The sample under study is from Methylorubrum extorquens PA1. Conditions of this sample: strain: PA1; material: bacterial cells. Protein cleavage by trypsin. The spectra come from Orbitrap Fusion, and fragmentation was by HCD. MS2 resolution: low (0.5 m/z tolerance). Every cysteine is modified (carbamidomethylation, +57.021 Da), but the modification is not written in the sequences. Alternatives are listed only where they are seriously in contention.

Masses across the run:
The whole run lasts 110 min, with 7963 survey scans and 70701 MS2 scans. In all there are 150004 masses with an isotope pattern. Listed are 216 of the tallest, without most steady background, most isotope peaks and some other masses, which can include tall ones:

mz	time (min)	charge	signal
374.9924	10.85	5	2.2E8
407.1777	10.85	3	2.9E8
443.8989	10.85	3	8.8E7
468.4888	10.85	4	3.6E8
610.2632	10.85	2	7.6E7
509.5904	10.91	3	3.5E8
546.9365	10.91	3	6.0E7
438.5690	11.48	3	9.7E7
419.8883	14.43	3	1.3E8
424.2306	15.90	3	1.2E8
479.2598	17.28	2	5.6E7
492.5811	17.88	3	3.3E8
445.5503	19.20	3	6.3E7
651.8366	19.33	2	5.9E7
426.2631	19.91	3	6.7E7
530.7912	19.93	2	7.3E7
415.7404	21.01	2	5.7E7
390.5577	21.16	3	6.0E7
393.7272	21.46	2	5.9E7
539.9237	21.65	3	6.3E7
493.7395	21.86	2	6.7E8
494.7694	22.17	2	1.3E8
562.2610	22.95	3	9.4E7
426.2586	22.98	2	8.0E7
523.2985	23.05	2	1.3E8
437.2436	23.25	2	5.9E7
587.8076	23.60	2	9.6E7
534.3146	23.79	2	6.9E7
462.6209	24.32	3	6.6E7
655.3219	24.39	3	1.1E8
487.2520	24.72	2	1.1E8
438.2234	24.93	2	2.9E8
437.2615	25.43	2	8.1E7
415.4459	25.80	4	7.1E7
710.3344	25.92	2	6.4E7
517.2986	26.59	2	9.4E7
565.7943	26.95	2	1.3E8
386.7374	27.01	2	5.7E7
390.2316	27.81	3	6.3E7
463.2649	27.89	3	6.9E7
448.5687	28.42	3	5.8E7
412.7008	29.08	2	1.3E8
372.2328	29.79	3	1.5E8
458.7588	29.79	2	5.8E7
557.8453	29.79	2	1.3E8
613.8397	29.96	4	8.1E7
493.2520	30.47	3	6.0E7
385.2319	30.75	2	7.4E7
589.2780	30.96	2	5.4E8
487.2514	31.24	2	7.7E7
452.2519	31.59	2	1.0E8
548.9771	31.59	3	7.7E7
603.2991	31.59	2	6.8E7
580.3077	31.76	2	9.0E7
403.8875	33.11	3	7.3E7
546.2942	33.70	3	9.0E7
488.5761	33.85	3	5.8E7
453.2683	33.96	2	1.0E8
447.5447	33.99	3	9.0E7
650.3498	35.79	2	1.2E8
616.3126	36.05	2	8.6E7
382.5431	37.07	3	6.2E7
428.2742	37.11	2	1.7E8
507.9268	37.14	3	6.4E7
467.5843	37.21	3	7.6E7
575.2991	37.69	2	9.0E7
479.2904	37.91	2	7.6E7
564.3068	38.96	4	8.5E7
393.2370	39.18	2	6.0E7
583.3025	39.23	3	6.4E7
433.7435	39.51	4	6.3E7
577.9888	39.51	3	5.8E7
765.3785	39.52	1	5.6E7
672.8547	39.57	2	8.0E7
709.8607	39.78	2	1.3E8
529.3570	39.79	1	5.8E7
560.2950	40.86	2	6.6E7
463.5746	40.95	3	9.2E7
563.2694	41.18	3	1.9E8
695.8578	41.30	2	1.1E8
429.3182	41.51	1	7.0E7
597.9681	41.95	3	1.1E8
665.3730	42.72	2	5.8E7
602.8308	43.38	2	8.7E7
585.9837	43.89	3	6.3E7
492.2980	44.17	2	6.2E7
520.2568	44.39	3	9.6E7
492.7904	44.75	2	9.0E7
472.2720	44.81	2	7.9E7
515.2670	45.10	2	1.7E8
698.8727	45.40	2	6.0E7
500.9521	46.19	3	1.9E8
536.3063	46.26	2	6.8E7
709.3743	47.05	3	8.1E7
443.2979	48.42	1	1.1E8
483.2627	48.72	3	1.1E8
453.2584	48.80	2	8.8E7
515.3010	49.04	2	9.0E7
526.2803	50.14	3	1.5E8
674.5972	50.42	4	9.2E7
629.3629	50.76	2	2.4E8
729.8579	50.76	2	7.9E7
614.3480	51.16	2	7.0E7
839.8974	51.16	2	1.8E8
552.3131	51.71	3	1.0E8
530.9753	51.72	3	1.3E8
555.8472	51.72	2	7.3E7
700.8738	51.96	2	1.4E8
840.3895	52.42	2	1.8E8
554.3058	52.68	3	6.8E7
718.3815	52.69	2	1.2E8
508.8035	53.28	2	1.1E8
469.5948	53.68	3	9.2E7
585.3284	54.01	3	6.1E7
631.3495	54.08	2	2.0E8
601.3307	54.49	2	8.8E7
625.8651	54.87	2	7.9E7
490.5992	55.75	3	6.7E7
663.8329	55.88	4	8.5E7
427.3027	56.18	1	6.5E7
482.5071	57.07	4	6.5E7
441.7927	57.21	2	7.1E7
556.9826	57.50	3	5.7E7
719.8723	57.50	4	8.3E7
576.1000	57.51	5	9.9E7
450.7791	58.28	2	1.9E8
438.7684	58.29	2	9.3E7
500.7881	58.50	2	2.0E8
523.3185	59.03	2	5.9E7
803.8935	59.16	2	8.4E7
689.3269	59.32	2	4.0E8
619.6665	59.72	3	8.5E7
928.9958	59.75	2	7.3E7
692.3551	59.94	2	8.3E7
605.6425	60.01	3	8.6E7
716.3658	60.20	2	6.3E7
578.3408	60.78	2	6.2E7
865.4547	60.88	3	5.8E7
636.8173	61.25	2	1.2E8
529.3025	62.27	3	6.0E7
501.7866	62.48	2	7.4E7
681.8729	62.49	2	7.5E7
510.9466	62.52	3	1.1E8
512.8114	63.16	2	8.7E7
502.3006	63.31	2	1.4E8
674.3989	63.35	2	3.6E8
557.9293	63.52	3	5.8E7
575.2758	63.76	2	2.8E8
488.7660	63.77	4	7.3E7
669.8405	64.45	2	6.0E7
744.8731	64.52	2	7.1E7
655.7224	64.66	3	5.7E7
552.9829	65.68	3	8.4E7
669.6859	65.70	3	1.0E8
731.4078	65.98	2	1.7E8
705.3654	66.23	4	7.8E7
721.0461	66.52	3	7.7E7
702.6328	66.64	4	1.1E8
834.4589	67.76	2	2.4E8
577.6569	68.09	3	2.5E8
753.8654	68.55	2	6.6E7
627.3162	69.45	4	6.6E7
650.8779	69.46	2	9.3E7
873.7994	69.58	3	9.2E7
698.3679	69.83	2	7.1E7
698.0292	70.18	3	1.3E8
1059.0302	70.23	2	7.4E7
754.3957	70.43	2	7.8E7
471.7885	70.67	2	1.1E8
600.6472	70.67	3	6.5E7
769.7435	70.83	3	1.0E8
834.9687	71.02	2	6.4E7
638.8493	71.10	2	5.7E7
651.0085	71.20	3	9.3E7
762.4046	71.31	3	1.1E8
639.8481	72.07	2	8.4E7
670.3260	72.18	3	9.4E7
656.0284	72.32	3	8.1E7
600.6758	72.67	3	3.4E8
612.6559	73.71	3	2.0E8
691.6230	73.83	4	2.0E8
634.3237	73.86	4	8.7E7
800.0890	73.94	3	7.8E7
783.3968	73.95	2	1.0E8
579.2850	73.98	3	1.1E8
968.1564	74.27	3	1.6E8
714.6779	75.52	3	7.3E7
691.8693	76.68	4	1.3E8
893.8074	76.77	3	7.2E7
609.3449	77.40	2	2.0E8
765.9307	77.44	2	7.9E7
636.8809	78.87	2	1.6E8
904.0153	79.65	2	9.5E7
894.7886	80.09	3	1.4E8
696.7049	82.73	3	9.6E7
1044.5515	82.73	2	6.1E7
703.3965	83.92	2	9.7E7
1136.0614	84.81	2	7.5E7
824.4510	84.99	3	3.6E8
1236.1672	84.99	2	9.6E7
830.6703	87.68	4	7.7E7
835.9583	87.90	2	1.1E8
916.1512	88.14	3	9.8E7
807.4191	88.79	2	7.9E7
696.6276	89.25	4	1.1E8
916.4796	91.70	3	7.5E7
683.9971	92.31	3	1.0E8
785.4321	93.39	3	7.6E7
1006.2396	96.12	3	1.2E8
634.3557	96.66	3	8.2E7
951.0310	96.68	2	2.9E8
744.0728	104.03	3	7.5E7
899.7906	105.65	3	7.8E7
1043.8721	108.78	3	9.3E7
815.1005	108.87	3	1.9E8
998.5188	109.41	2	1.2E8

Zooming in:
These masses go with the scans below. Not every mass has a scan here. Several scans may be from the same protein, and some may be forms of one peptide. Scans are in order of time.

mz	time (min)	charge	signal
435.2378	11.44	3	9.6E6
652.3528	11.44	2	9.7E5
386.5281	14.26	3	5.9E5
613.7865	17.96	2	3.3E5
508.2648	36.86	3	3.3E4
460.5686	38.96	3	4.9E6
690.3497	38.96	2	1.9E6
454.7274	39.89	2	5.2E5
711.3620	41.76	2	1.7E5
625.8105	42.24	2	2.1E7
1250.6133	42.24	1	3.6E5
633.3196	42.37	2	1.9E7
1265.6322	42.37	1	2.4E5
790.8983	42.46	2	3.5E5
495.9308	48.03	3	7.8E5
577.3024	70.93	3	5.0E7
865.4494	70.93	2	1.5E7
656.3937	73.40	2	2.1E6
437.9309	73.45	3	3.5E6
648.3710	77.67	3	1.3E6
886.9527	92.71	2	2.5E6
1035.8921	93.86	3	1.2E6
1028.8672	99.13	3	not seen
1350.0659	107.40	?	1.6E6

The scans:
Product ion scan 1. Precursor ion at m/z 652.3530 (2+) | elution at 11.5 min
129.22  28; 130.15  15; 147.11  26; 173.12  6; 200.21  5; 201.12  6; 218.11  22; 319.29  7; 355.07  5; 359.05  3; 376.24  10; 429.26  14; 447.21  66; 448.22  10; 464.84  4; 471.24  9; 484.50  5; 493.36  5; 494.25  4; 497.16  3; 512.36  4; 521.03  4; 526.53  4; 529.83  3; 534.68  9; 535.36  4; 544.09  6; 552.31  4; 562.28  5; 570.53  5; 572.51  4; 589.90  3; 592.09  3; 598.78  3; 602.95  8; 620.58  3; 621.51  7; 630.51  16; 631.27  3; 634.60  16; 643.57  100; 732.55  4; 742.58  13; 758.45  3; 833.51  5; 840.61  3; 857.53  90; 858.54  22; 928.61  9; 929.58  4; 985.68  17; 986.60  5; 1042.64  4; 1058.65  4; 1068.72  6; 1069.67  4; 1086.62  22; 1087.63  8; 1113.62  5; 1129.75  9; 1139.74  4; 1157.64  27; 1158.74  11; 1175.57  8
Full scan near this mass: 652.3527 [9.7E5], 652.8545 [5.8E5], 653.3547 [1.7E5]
Labelled peaks: y1 +K 147.11 | y2 +A 218.11 | y3 +T 319.29 | y4 +G 376.24 | y5 +A 447.21 | y6 +D 562.28 | y8 +GL 732.55 | y9 +T 833.51 | y11^2 +NR 552.31 | y12^2 +T 602.95 | b4 471.24 | b5 +T 572.51 | b7 +GL 742.58 | b8 +D 857.53 | b9 +A 928.61 | b10 +G 985.68 | b11 +T 1086.62 | b12 +A 1157.64 | y1-H2O 129.22 | y2-H2O 200.21 | b8-NH3 840.61 | b11-H2O 1068.72 | b12-H2O 1139.74 | a2 173.12 | a11 1058.65 | y5-H2O or b8^2 429.26 | precursor-H2O^2 643.57 | y5 13C 448.22 | b8 13C 858.54 | b9 13C 929.58 | b10 13C 986.60 | b11 13C 1087.63 | b12 13C 1158.74
Sequence: VTNRTGLDAGTAK
Match confidence: 99%

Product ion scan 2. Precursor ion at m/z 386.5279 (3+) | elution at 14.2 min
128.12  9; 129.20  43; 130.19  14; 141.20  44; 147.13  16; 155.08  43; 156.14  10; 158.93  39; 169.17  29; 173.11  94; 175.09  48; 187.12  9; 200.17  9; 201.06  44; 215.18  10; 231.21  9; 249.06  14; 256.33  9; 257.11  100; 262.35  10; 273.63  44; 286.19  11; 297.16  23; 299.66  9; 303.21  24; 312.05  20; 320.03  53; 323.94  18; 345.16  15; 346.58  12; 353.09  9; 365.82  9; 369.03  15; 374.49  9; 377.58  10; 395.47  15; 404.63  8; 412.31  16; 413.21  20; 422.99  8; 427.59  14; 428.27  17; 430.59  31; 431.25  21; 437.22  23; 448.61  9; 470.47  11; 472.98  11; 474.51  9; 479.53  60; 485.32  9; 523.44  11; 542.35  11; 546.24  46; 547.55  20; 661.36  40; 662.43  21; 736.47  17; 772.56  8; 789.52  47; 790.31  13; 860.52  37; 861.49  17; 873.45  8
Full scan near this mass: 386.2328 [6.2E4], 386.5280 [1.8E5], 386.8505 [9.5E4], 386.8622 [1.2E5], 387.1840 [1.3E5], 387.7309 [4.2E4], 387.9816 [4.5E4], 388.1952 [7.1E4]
Labelled peaks: y1 +R 175.09 | y2 +K 303.21 | y4 +GW 546.24 | y4^2 273.63 | y5 +D 661.36 | y6 +Q 789.52 | y6^2 395.47 | y7 +A 860.52 | y7^2 430.59 | y8^2 +P 479.53 | y8^3 320.03 | b2 +AE 201.06 | b5^2 +PAQ 249.06 | b8^2 +DGW 428.27 | y2-NH3 286.19 | a2 173.11 | immonium W 158.93 | y5 13C 662.43 | y7 13C 861.49
Sequence: AEPAQDGWKR
Match confidence: 99%

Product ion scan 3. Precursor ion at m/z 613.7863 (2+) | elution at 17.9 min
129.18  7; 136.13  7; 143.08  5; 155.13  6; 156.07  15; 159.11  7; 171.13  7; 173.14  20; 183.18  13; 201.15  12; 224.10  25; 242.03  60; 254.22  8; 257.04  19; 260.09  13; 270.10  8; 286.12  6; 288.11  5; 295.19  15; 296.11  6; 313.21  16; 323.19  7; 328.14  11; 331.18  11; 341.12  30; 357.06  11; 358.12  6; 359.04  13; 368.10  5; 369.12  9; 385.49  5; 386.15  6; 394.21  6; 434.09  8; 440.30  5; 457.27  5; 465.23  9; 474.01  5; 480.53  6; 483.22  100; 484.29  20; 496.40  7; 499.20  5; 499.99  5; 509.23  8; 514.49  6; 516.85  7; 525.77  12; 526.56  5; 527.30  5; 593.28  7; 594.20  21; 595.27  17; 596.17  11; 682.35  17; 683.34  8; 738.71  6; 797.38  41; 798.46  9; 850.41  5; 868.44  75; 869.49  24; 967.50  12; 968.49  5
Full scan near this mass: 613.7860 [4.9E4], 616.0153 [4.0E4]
Labelled peaks: y1 +H 156.07 | y2 +T 257.04 | y3 +E 386.15 | y4 +P 483.22 | y6 +AQ 682.35 | y7 +D 797.38 | y8 +A 868.44 | y9 +V 967.50 | b2 +AS 159.11 | b3 +T 260.09 | b4 +V 359.04 | y3-H2O 368.10 | y3-NH3 369.12 | y4-H2O 465.23 | y5-H2O 593.28 | y5-NH3 594.20 | y8-H2O 850.41 | y10-H2O^2 525.77 | b3-H2O 242.03 | b4-H2O 341.12 | b6-H2O 527.30 | a4 331.18 | y4 13C 484.29 | y6 13C 683.34 | y7 13C 798.46 | y8 13C 869.49 | y9 13C 968.49
Sequence: ASTVADAQPETH
Match confidence: 99%

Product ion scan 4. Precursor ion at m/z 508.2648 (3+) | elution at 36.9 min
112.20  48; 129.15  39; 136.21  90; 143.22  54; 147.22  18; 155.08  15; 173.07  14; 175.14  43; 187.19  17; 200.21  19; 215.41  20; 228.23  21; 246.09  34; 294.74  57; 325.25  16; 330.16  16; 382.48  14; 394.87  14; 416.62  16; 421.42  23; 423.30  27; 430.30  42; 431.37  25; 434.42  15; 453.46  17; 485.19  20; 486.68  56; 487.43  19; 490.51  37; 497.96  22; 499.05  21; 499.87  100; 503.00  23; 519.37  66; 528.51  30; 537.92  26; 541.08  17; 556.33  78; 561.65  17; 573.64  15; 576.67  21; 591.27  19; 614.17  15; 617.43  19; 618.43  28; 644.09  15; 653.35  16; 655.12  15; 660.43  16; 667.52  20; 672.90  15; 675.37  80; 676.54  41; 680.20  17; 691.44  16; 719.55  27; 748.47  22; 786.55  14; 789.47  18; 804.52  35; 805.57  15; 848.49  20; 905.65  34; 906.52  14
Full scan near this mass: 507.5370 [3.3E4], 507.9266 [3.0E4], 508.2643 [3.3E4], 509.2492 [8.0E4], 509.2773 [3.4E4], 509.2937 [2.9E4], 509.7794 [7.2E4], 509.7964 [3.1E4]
Labelled peaks: y1 +R 175.14 | y2 +A 246.09 | y4 +CI 519.37 | y5 +V 618.43 | y6 +G 675.37 | y7 +E 804.52 | b4 485.19 | b5 +A 556.33 | b6 +Y 719.55 | b7 +E 848.49 | b8 +G 905.65 | b8^2 453.46 | b9^2 +V 503.00 | y2-H2O 228.23 | immonium Y 136.21 | y6 13C 676.54 | y7 13C 805.57 | b8 13C 906.52
Sequence: TRVQAYEGVCIAR
Match confidence: 99%

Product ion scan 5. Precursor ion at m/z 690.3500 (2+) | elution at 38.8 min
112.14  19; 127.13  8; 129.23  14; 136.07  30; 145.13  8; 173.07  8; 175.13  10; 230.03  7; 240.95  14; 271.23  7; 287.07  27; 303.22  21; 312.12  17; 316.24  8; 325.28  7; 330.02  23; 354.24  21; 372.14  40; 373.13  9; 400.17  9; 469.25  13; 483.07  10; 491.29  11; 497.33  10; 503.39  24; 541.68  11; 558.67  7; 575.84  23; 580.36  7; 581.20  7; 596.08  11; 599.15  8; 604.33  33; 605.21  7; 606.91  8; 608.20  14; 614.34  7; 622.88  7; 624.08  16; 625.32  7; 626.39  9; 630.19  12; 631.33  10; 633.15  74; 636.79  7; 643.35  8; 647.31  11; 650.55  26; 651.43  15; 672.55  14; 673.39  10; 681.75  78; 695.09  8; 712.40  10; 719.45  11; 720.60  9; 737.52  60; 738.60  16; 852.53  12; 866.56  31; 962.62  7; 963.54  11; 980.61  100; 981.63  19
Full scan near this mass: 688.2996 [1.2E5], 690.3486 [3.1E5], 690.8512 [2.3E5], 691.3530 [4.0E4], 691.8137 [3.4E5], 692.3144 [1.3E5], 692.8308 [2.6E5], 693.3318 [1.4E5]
Labelled peaks: y2 +RK 303.22 | y4 +TV 503.39 | y5 +F 650.55 | y6 +S 737.52 | y7 +E 866.56 | y8 +N 980.61 | y10^2 +GL 575.84 | y11^2 +G 604.33 | y12^2 +G 633.15 | b2 +N[+0.9840]G 173.07 | b3 +G 230.03 | b4 +G 287.07 | b5 +L 400.17 | b7 +NE 643.35 | y1-H2O 129.23 | y6-H2O 719.45 | y8-H2O 962.62 | y8-NH3 963.54 | b6-NH3 497.33 | b7-NH3 626.39 | b8-H2O 712.40 | a2 145.13 | precursor-H2O^2 681.75 | y5 13C 651.43 | y6 13C 738.60 | y8 13C 981.63
Sequence: N[+0.9840]GGGLNESFTVRK
Match confidence: 99%

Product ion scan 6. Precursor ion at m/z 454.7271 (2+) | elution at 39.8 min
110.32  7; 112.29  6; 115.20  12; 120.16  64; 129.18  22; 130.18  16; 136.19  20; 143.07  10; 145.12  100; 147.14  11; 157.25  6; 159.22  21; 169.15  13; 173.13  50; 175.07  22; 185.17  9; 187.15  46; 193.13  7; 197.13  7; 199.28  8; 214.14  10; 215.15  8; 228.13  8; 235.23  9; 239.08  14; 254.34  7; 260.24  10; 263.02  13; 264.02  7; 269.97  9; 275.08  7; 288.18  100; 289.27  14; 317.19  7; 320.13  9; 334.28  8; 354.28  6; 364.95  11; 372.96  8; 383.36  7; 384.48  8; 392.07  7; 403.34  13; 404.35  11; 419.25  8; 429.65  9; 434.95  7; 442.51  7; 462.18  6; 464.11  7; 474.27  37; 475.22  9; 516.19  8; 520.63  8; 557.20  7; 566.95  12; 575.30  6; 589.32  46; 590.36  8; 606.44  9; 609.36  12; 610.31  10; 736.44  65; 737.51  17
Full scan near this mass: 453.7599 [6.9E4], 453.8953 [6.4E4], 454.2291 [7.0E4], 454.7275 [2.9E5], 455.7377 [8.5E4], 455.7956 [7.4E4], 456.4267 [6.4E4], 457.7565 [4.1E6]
Labelled peaks: y1 +R 175.07 | y2 +L 288.18 | y3 +D 403.34 | y4 +A 474.27 | y5 +D 589.32 | y6 +F 736.44 | b2 +TA 173.13 | b3 +F 320.13 | a2 145.12 | immonium F 120.16 | y4 13C 475.22 | y5 13C 590.36 | y6 13C 737.51
Sequence: TAFDADLR
Match confidence: 99%

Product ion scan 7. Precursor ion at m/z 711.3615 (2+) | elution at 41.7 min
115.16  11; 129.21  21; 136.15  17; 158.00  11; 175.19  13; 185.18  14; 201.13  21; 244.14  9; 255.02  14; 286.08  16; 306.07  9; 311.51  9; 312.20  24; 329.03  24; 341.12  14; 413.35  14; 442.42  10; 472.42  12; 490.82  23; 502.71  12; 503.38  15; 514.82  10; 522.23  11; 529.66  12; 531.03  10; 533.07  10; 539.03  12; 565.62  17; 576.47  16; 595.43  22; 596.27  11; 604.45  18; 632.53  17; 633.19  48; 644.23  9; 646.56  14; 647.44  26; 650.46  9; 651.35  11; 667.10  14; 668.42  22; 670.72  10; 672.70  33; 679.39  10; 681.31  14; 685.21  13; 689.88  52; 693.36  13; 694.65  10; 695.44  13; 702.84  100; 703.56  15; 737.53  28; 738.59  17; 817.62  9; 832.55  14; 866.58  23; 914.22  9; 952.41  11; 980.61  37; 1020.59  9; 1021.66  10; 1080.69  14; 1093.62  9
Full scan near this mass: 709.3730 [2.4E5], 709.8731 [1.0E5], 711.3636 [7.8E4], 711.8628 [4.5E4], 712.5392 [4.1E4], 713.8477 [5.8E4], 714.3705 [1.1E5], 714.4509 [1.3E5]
Compared with scan 5, the neutral mass is about 42.02 Da heavier. Recurring here: that scan's y4, y5, y6, y7, y8, y11^2 and y12^2. Moved by the same mass: scan 5's b5 to 442.42.
Labelled peaks: y4 503.38 | y5 +F 650.46 | y6 +S 737.53 | y7 +E 866.58 | y8 +N 980.61 | y8^2 490.82 | y9 +L 1093.62 | y11^2 +GG 604.45 | y12^2 +G 633.19 | b1 +[+43.0058]-N 158.00 | b5 442.42 | b10 1020.59 | y1-H2O 129.21 | b4-NH3 312.20 | b7-NH3 668.42 | a3 244.14 | precursor-H2O^2 702.84 | y6 13C 738.59
Sequence: [+43.0058]-NGGGLNESFTVRK
Match confidence: 80%

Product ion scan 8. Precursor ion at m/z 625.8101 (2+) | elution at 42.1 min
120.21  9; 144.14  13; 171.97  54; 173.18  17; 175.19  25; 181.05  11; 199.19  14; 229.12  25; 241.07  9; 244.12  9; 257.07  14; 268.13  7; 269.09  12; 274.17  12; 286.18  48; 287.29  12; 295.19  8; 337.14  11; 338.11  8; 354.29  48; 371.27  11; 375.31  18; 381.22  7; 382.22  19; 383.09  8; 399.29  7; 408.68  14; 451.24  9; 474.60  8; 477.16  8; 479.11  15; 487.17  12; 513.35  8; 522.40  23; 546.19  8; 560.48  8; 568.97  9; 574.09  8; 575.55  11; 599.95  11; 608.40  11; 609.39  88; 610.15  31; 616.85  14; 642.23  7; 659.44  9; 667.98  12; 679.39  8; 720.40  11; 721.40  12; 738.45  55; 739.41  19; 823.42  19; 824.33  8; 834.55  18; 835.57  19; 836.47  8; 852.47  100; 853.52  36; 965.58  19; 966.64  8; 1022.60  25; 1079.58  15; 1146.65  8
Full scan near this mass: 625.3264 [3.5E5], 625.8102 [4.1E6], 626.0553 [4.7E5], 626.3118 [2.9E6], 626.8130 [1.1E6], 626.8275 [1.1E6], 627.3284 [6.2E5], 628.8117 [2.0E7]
Labelled peaks: y1 +R 175.19 | y2 +V 274.17 | y3 +T 375.31 | y4 +F 522.40 | y5 +S 609.39 | y6 +E 738.45 | y7 +N 852.47 | y8 +L 965.58 | y9 +G 1022.60 | y10 +G 1079.58 | y11^2 +G 568.97 | b2 +NG 171.97 | b3 +G 229.12 | b4 +G 286.18 | b5 +L 399.29 | b6 +N 513.35 | b7 +E 642.23 | y6-H2O 720.40 | y6-NH3 721.40 | b4-H2O 268.13 | b4-NH3 269.09 | b5-H2O 381.22 | b5-NH3 382.22 | a2 144.14 | a5 371.27 | precursor-H2O^2 616.85 | immonium F 120.21 | y6 13C 739.41 | y7 13C 853.52 | y8 13C 966.64
Sequence: NGGGLNESFTVR
Match confidence: 99%

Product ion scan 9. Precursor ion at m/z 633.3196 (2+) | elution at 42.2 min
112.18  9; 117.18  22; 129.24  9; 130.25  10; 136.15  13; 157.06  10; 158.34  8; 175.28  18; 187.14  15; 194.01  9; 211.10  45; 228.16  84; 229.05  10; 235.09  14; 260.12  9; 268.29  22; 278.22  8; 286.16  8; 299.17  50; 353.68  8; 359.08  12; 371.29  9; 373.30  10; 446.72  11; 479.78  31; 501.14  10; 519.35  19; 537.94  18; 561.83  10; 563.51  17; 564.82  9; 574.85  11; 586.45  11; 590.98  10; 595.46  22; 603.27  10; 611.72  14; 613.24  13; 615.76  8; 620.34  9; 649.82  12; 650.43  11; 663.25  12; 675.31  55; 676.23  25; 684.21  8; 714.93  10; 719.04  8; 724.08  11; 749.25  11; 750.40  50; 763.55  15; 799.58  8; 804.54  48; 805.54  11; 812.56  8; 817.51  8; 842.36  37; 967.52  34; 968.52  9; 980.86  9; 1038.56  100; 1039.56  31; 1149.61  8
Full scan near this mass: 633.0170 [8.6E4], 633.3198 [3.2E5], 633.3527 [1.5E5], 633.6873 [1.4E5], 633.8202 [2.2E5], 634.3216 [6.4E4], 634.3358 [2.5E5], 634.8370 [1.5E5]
Compared with scan 4, this peptide measures about 257.15 Da lighter. Shared peaks include scan 4's y1, y4, y6 and y7. Moved by the same mass: that scan's b4 to 228.16 (b2 here), b5 to 299.17 (b3 here).
Labelled peaks: y1 +R 175.28 | y4 +CIA 519.35 | y6 +GV 675.31 | y7 +E 804.54 | y8 +Y 967.52 | y9 +A 1038.56 | b2 +VQ 228.16 | b3 +A 299.17 | y1-NH3 158.34 | y10-NH3 1149.61 | b2-NH3 211.10 | a6 620.34 | immonium Y 136.15 | y6 13C 676.23 | y7 13C 805.54 | y8 13C 968.52 | y9 13C 1039.56
Sequence: VQAYEGVCIAR
Match confidence: 99%

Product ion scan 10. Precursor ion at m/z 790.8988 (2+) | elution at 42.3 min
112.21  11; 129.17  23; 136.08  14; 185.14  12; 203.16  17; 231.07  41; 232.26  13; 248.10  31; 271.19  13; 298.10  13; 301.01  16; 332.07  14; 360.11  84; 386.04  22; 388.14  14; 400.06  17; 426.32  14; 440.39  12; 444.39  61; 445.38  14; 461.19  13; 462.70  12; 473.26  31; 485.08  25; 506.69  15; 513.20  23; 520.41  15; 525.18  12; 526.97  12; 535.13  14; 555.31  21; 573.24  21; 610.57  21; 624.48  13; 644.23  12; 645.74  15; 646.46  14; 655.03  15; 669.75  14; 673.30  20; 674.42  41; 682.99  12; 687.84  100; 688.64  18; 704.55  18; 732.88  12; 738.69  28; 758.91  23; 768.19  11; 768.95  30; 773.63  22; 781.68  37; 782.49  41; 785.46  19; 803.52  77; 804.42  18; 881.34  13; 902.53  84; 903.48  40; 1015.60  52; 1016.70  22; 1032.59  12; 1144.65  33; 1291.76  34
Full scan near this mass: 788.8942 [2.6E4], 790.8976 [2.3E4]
Labelled peaks: no ion series assigned
Sequence: no confident match

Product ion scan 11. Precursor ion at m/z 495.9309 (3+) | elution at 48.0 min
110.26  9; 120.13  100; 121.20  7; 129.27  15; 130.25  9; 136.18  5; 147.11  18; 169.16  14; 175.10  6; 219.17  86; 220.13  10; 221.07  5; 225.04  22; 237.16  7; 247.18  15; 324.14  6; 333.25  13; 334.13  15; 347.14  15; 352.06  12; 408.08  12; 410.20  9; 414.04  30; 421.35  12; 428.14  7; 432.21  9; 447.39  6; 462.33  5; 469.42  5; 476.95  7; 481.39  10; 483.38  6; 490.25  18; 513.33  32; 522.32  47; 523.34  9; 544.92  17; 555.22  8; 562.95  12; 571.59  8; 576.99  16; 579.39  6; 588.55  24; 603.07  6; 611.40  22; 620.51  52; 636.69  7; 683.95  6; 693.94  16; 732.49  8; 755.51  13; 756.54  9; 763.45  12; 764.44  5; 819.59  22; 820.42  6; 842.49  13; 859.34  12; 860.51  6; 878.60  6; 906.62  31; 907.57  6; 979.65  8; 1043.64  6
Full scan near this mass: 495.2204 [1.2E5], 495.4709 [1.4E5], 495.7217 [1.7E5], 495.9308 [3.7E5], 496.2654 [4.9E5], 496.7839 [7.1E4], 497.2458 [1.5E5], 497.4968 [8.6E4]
Labelled peaks: y1 +K 147.11 | y3 +SI 347.14 | y4 +D 462.33 | y7 +PM[+15.9949]I 819.59 | y7^2 410.20 | y8 +S 906.62 | y9 +H 1043.64 | y9^2 522.32 | y11^2 +PV 620.51 | y11^3 414.04 | y12^2 +F 693.94 | b2 +VF 247.18 | b6^2 334.13 | y10-H2O^2 562.95 | y11-H2O^2 611.40 | b8-H2O^2 447.39 | a2 219.17 | precursor-H2O^3 490.25 | immonium H 110.26 | immonium F 120.13 | y7 13C 820.42 | y8 13C 907.57
Sequence: VFPVHSPM[+15.9949]IDSIK
Match confidence: 99%

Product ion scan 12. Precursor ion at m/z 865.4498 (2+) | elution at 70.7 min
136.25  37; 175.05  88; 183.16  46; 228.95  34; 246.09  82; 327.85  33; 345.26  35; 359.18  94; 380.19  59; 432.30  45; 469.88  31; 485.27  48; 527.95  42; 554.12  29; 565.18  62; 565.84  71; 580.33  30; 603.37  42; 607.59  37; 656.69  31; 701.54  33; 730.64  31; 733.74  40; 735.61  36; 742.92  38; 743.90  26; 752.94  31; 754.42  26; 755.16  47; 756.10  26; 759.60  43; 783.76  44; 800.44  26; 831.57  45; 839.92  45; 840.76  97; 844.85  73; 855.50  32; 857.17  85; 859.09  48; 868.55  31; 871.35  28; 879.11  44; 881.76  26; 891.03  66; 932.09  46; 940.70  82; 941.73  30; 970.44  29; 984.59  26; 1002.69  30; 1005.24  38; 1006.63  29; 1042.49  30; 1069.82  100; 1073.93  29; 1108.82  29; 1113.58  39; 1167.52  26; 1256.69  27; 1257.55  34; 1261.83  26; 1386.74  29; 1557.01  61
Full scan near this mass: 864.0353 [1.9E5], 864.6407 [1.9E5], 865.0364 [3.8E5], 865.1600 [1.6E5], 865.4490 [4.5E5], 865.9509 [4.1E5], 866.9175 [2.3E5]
Labelled peaks: y1 +R 175.05 | y3 +VA 345.26 | y5 +EE 603.37 | y6 +R 759.60 | b3 +MNI 359.18 | b10 1256.69 | y7-NH3 871.35 | y8-NH3 984.59 | b2 or y2 246.09 | y12^2 or b12^2 742.92
Sequence: MNIIEQLEREEVAR
Match confidence: 99%

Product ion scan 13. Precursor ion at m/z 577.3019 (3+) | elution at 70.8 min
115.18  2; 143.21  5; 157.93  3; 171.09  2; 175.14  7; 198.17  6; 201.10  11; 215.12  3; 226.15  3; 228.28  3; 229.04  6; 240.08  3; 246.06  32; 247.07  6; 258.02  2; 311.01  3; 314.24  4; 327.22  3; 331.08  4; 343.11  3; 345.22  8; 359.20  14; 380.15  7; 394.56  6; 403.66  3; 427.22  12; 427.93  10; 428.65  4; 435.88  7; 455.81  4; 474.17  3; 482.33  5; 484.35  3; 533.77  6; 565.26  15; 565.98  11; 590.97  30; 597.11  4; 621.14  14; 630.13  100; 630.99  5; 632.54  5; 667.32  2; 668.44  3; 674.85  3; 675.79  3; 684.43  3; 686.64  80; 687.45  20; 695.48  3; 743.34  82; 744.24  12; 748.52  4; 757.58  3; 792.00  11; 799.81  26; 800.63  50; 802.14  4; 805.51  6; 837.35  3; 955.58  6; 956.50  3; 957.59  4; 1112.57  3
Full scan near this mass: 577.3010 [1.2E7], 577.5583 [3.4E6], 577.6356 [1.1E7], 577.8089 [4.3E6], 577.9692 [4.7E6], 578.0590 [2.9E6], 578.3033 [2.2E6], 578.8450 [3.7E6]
Same neutral mass as scan 12, at another charge and at about the same time. Shared peaks include that scan's b3, y1 and y3.
Labelled peaks: y1 +R 175.14 | y3 +VA 345.22 | y4 +E 474.17 | y6^2 +RE 380.15 | y9^2 +QLE 565.26 | y10^2 +E 630.13 | y11^2 +I 686.64 | y13^2 +NI 799.81 | b3 +MNI 359.20 | y3-H2O 327.22 | y9-NH3 1112.57 | a3 331.08 | b2 or y2 246.06 | y10-H2O^2 or y10-NH3^2 621.14 | b12^2 or y12^2 743.34
Sequence: MNIIEQLEREEVAR
Match confidence: 99%

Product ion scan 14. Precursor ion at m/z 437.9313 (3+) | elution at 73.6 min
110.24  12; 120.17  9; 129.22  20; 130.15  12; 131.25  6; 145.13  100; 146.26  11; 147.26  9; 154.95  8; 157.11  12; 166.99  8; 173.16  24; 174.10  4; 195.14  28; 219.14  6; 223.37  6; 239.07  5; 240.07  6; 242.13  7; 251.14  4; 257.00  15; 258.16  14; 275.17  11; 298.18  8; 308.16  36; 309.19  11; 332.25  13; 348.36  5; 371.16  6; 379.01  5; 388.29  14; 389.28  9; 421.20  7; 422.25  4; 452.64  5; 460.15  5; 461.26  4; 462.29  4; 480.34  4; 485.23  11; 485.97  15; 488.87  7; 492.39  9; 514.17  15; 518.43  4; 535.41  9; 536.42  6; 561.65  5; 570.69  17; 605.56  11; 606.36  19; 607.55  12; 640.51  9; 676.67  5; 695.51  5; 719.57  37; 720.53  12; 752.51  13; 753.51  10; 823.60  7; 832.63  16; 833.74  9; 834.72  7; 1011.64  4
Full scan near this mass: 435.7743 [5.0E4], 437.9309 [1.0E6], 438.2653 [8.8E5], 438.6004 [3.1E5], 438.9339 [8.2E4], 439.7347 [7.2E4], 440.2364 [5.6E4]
Labelled peaks: y2 +QK 275.17 | y3 +L 388.29 | y4 +F 535.41 | y5 +A 606.36 | y6 +L 719.57 | y7 +I 832.63 | y8^2 +H 485.23 | y9^2 +G 514.17 | y10^2 +I 570.69 | b2 +TA 173.16 | b5 +IGH 480.34 | y4-NH3 518.43 | b5-H2O 462.29 | a2 145.13 | immonium H 110.24 | immonium F 120.17 | y6 13C 720.53 | y7 13C 833.74
Sequence: TAIGHILAFLQK
Match confidence: 99%

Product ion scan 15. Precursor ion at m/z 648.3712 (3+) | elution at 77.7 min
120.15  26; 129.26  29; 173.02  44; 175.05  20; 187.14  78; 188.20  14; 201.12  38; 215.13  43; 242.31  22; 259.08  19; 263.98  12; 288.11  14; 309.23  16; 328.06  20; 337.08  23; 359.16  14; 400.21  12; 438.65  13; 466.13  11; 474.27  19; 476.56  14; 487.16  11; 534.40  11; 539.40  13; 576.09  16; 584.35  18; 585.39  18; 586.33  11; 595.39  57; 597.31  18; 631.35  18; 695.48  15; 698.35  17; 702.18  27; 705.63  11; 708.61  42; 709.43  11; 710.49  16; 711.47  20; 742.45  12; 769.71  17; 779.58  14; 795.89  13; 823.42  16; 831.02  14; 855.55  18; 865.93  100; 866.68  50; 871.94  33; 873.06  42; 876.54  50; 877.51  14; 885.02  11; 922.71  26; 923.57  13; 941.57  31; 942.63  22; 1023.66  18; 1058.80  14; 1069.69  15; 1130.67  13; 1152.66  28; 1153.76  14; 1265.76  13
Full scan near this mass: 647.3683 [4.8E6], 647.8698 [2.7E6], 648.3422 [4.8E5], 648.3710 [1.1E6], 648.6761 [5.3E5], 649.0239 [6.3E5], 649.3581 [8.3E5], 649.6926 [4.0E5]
Labelled peaks: no ion series assigned
Sequence: no peptide assigned

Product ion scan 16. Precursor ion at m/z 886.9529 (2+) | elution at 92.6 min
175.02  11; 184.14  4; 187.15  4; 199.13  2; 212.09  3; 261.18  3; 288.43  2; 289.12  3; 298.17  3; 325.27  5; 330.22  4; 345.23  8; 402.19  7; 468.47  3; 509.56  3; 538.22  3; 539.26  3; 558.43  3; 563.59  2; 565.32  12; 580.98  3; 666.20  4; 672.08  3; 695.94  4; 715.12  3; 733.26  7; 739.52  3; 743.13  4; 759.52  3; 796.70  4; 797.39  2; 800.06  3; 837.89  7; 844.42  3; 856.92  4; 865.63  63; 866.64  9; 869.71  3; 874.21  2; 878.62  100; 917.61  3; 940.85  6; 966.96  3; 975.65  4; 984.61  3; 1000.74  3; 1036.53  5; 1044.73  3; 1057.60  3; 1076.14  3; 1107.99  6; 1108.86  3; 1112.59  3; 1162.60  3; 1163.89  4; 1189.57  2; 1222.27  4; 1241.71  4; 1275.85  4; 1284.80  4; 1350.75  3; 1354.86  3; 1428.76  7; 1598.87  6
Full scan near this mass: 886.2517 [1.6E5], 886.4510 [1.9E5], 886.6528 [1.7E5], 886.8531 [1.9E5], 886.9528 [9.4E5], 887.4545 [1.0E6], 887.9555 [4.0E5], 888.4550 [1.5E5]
Compared with scan 12, this peptide measures about 43.01 Da heavier. Recurring here: scan 12's y3 and y6. Moved by the same mass: scan 12's b3 to 402.19.
Labelled peaks: y3 +VAR 345.23 | y6 +REE 759.52 | y9^2 +QLE 565.32 | b1 +[+43.0058]-M 175.02 | b2 +N 289.12 | b3 +I 402.19 | b11 1428.76 | y8-NH3 984.61 | y9-NH3 1112.59 | y10-NH3 1241.71 | a2 261.18
Sequence: [+43.0058]-MNIIEQLEREEVAR
Match confidence: 85%

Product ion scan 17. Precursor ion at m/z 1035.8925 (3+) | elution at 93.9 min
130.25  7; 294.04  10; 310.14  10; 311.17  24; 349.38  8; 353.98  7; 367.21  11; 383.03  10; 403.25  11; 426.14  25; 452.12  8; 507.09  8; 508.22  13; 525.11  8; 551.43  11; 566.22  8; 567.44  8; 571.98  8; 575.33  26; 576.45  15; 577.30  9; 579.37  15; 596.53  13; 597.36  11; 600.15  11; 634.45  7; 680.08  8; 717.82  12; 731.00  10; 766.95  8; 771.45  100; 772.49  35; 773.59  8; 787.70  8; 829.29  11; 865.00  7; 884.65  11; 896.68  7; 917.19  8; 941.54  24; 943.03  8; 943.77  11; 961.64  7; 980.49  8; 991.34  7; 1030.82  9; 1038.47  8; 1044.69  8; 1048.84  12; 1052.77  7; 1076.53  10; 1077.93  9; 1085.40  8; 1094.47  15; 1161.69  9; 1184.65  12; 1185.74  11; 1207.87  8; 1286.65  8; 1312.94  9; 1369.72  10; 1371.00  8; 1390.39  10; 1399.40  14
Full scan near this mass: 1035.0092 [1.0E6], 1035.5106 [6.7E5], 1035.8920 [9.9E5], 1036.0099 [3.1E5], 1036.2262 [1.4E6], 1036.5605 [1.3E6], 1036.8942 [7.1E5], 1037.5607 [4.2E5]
Labelled peaks: y3 +IDR 403.25 | y5 +AT 575.33 | y7 +PV 771.45 | y8 +I 884.65 | y9 +G 941.54 | y11 +DQ 1184.65 | y14 +GGA 1369.72 | y15^2 +Y 766.95 | b3 +NPV 311.17 | b4 +D 426.14 | b11 1094.47 | b12^2 +P 596.53 | b15^2 +VLG 731.00 | b16^2 +L 787.70 | b20^2 961.64 | b5-NH3 508.22 | b6-NH3 579.37 | b11-H2O 1076.53 | b19-H2O^2 917.19 | b25-H2O^2 1207.87 | y7 13C 772.49 | y11 13C 1185.74
Sequence: NPVDVAADLKAPVLGLYGGADQGIPVATIDR
Match confidence: 99%

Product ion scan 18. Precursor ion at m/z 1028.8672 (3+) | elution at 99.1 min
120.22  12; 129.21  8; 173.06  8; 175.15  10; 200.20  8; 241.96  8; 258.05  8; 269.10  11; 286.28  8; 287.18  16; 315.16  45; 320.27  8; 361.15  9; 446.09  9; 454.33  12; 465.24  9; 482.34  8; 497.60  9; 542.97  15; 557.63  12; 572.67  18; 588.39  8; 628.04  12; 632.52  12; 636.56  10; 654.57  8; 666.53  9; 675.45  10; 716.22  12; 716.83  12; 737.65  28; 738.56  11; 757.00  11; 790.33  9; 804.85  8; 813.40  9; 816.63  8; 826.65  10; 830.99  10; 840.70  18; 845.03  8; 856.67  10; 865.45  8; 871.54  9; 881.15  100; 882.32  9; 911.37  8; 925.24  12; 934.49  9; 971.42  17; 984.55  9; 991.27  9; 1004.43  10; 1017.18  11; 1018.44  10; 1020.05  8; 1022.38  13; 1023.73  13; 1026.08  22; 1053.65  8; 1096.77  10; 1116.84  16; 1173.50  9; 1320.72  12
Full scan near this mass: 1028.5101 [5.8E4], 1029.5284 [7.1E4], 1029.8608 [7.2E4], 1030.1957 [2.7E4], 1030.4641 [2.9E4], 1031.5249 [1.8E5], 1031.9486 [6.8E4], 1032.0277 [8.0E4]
Labelled peaks: no ion series assigned
Sequence: no confident match

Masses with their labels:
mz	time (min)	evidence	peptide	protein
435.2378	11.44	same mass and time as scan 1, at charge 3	VTNRTGLDAGTAK	DUF2267 domain-containing protein (A0A1P8QNE7)
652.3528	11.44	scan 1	VTNRTGLDAGTAK	DUF2267 domain-containing protein (A0A1P8QNE7)
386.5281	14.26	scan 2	AEPAQDGWKR	Dienelactone hydrolase family protein (A0AAX3WMI3)
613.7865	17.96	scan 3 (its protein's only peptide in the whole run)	ASTVADAQPETH	Thermonuclease family protein (A0AAX3WNL9) (rests on one peptide)
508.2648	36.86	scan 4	TRVQAYEGVCIAR	rplS
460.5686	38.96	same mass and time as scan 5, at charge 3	N[+0.9840]GGGLNESFTVRK	rplS
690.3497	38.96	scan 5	N[+0.9840]GGGLNESFTVRK	rplS
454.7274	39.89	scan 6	TAFDADLR	Dienelactone hydrolase family protein (A0AAX3WMI3)
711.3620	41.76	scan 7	[+43.0058]-NGGGLNESFTVRK (uncertain)	rplS, if the peptide is right
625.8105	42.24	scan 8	NGGGLNESFTVR	rplS
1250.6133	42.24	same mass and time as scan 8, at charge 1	NGGGLNESFTVR	rplS
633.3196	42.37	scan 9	VQAYEGVCIAR	rplS
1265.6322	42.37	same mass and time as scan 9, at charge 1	VQAYEGVCIAR	rplS
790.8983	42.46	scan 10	no label	-
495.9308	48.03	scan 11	VFPVHSPM[+15.9949]IDSIK	rplS
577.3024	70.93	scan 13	MNIIEQLEREEVAR	rplS
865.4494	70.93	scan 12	MNIIEQLEREEVAR	rplS
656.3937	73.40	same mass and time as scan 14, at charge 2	TAIGHILAFLQK	DUF2267 domain-containing protein (A0A1P8QNE7)
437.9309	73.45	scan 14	TAIGHILAFLQK	DUF2267 domain-containing protein (A0A1P8QNE7)
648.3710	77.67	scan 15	no label	-
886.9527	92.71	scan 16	[+43.0058]-MNIIEQLEREEVAR	rplS
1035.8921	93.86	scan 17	NPVDVAADLKAPVLGLYGGADQGIPVATIDR	a variant or close relative of Dienelactone hydrolase family protein (A0AAX3WMI3)
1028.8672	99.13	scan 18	no label	-
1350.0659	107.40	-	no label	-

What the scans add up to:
- Scans 1 and 14: 2 peptides of DUF2267 domain-containing protein (KEC54_25415, A0A1P8QNE7, Methylorubrum extorquens). These scans cover residues 8-32 of its 128 residues.
- Scans 2, 6 and 17: 3 peptides of Dienelactone hydrolase family protein (KEC54_10230, A0AAX3WMI3, Methylorubrum extorquens) or of its close relatives.
- Scans 4, 5, 8, 9, 11, 12, 13 and 16: 6 peptides of Large ribosomal subunit protein bL19 (rplS, A9W963, Methylorubrum extorquens). These scans cover residues 1-14, 40-65 and 75-87 of its 134 residues. Scan 7 may belong here too.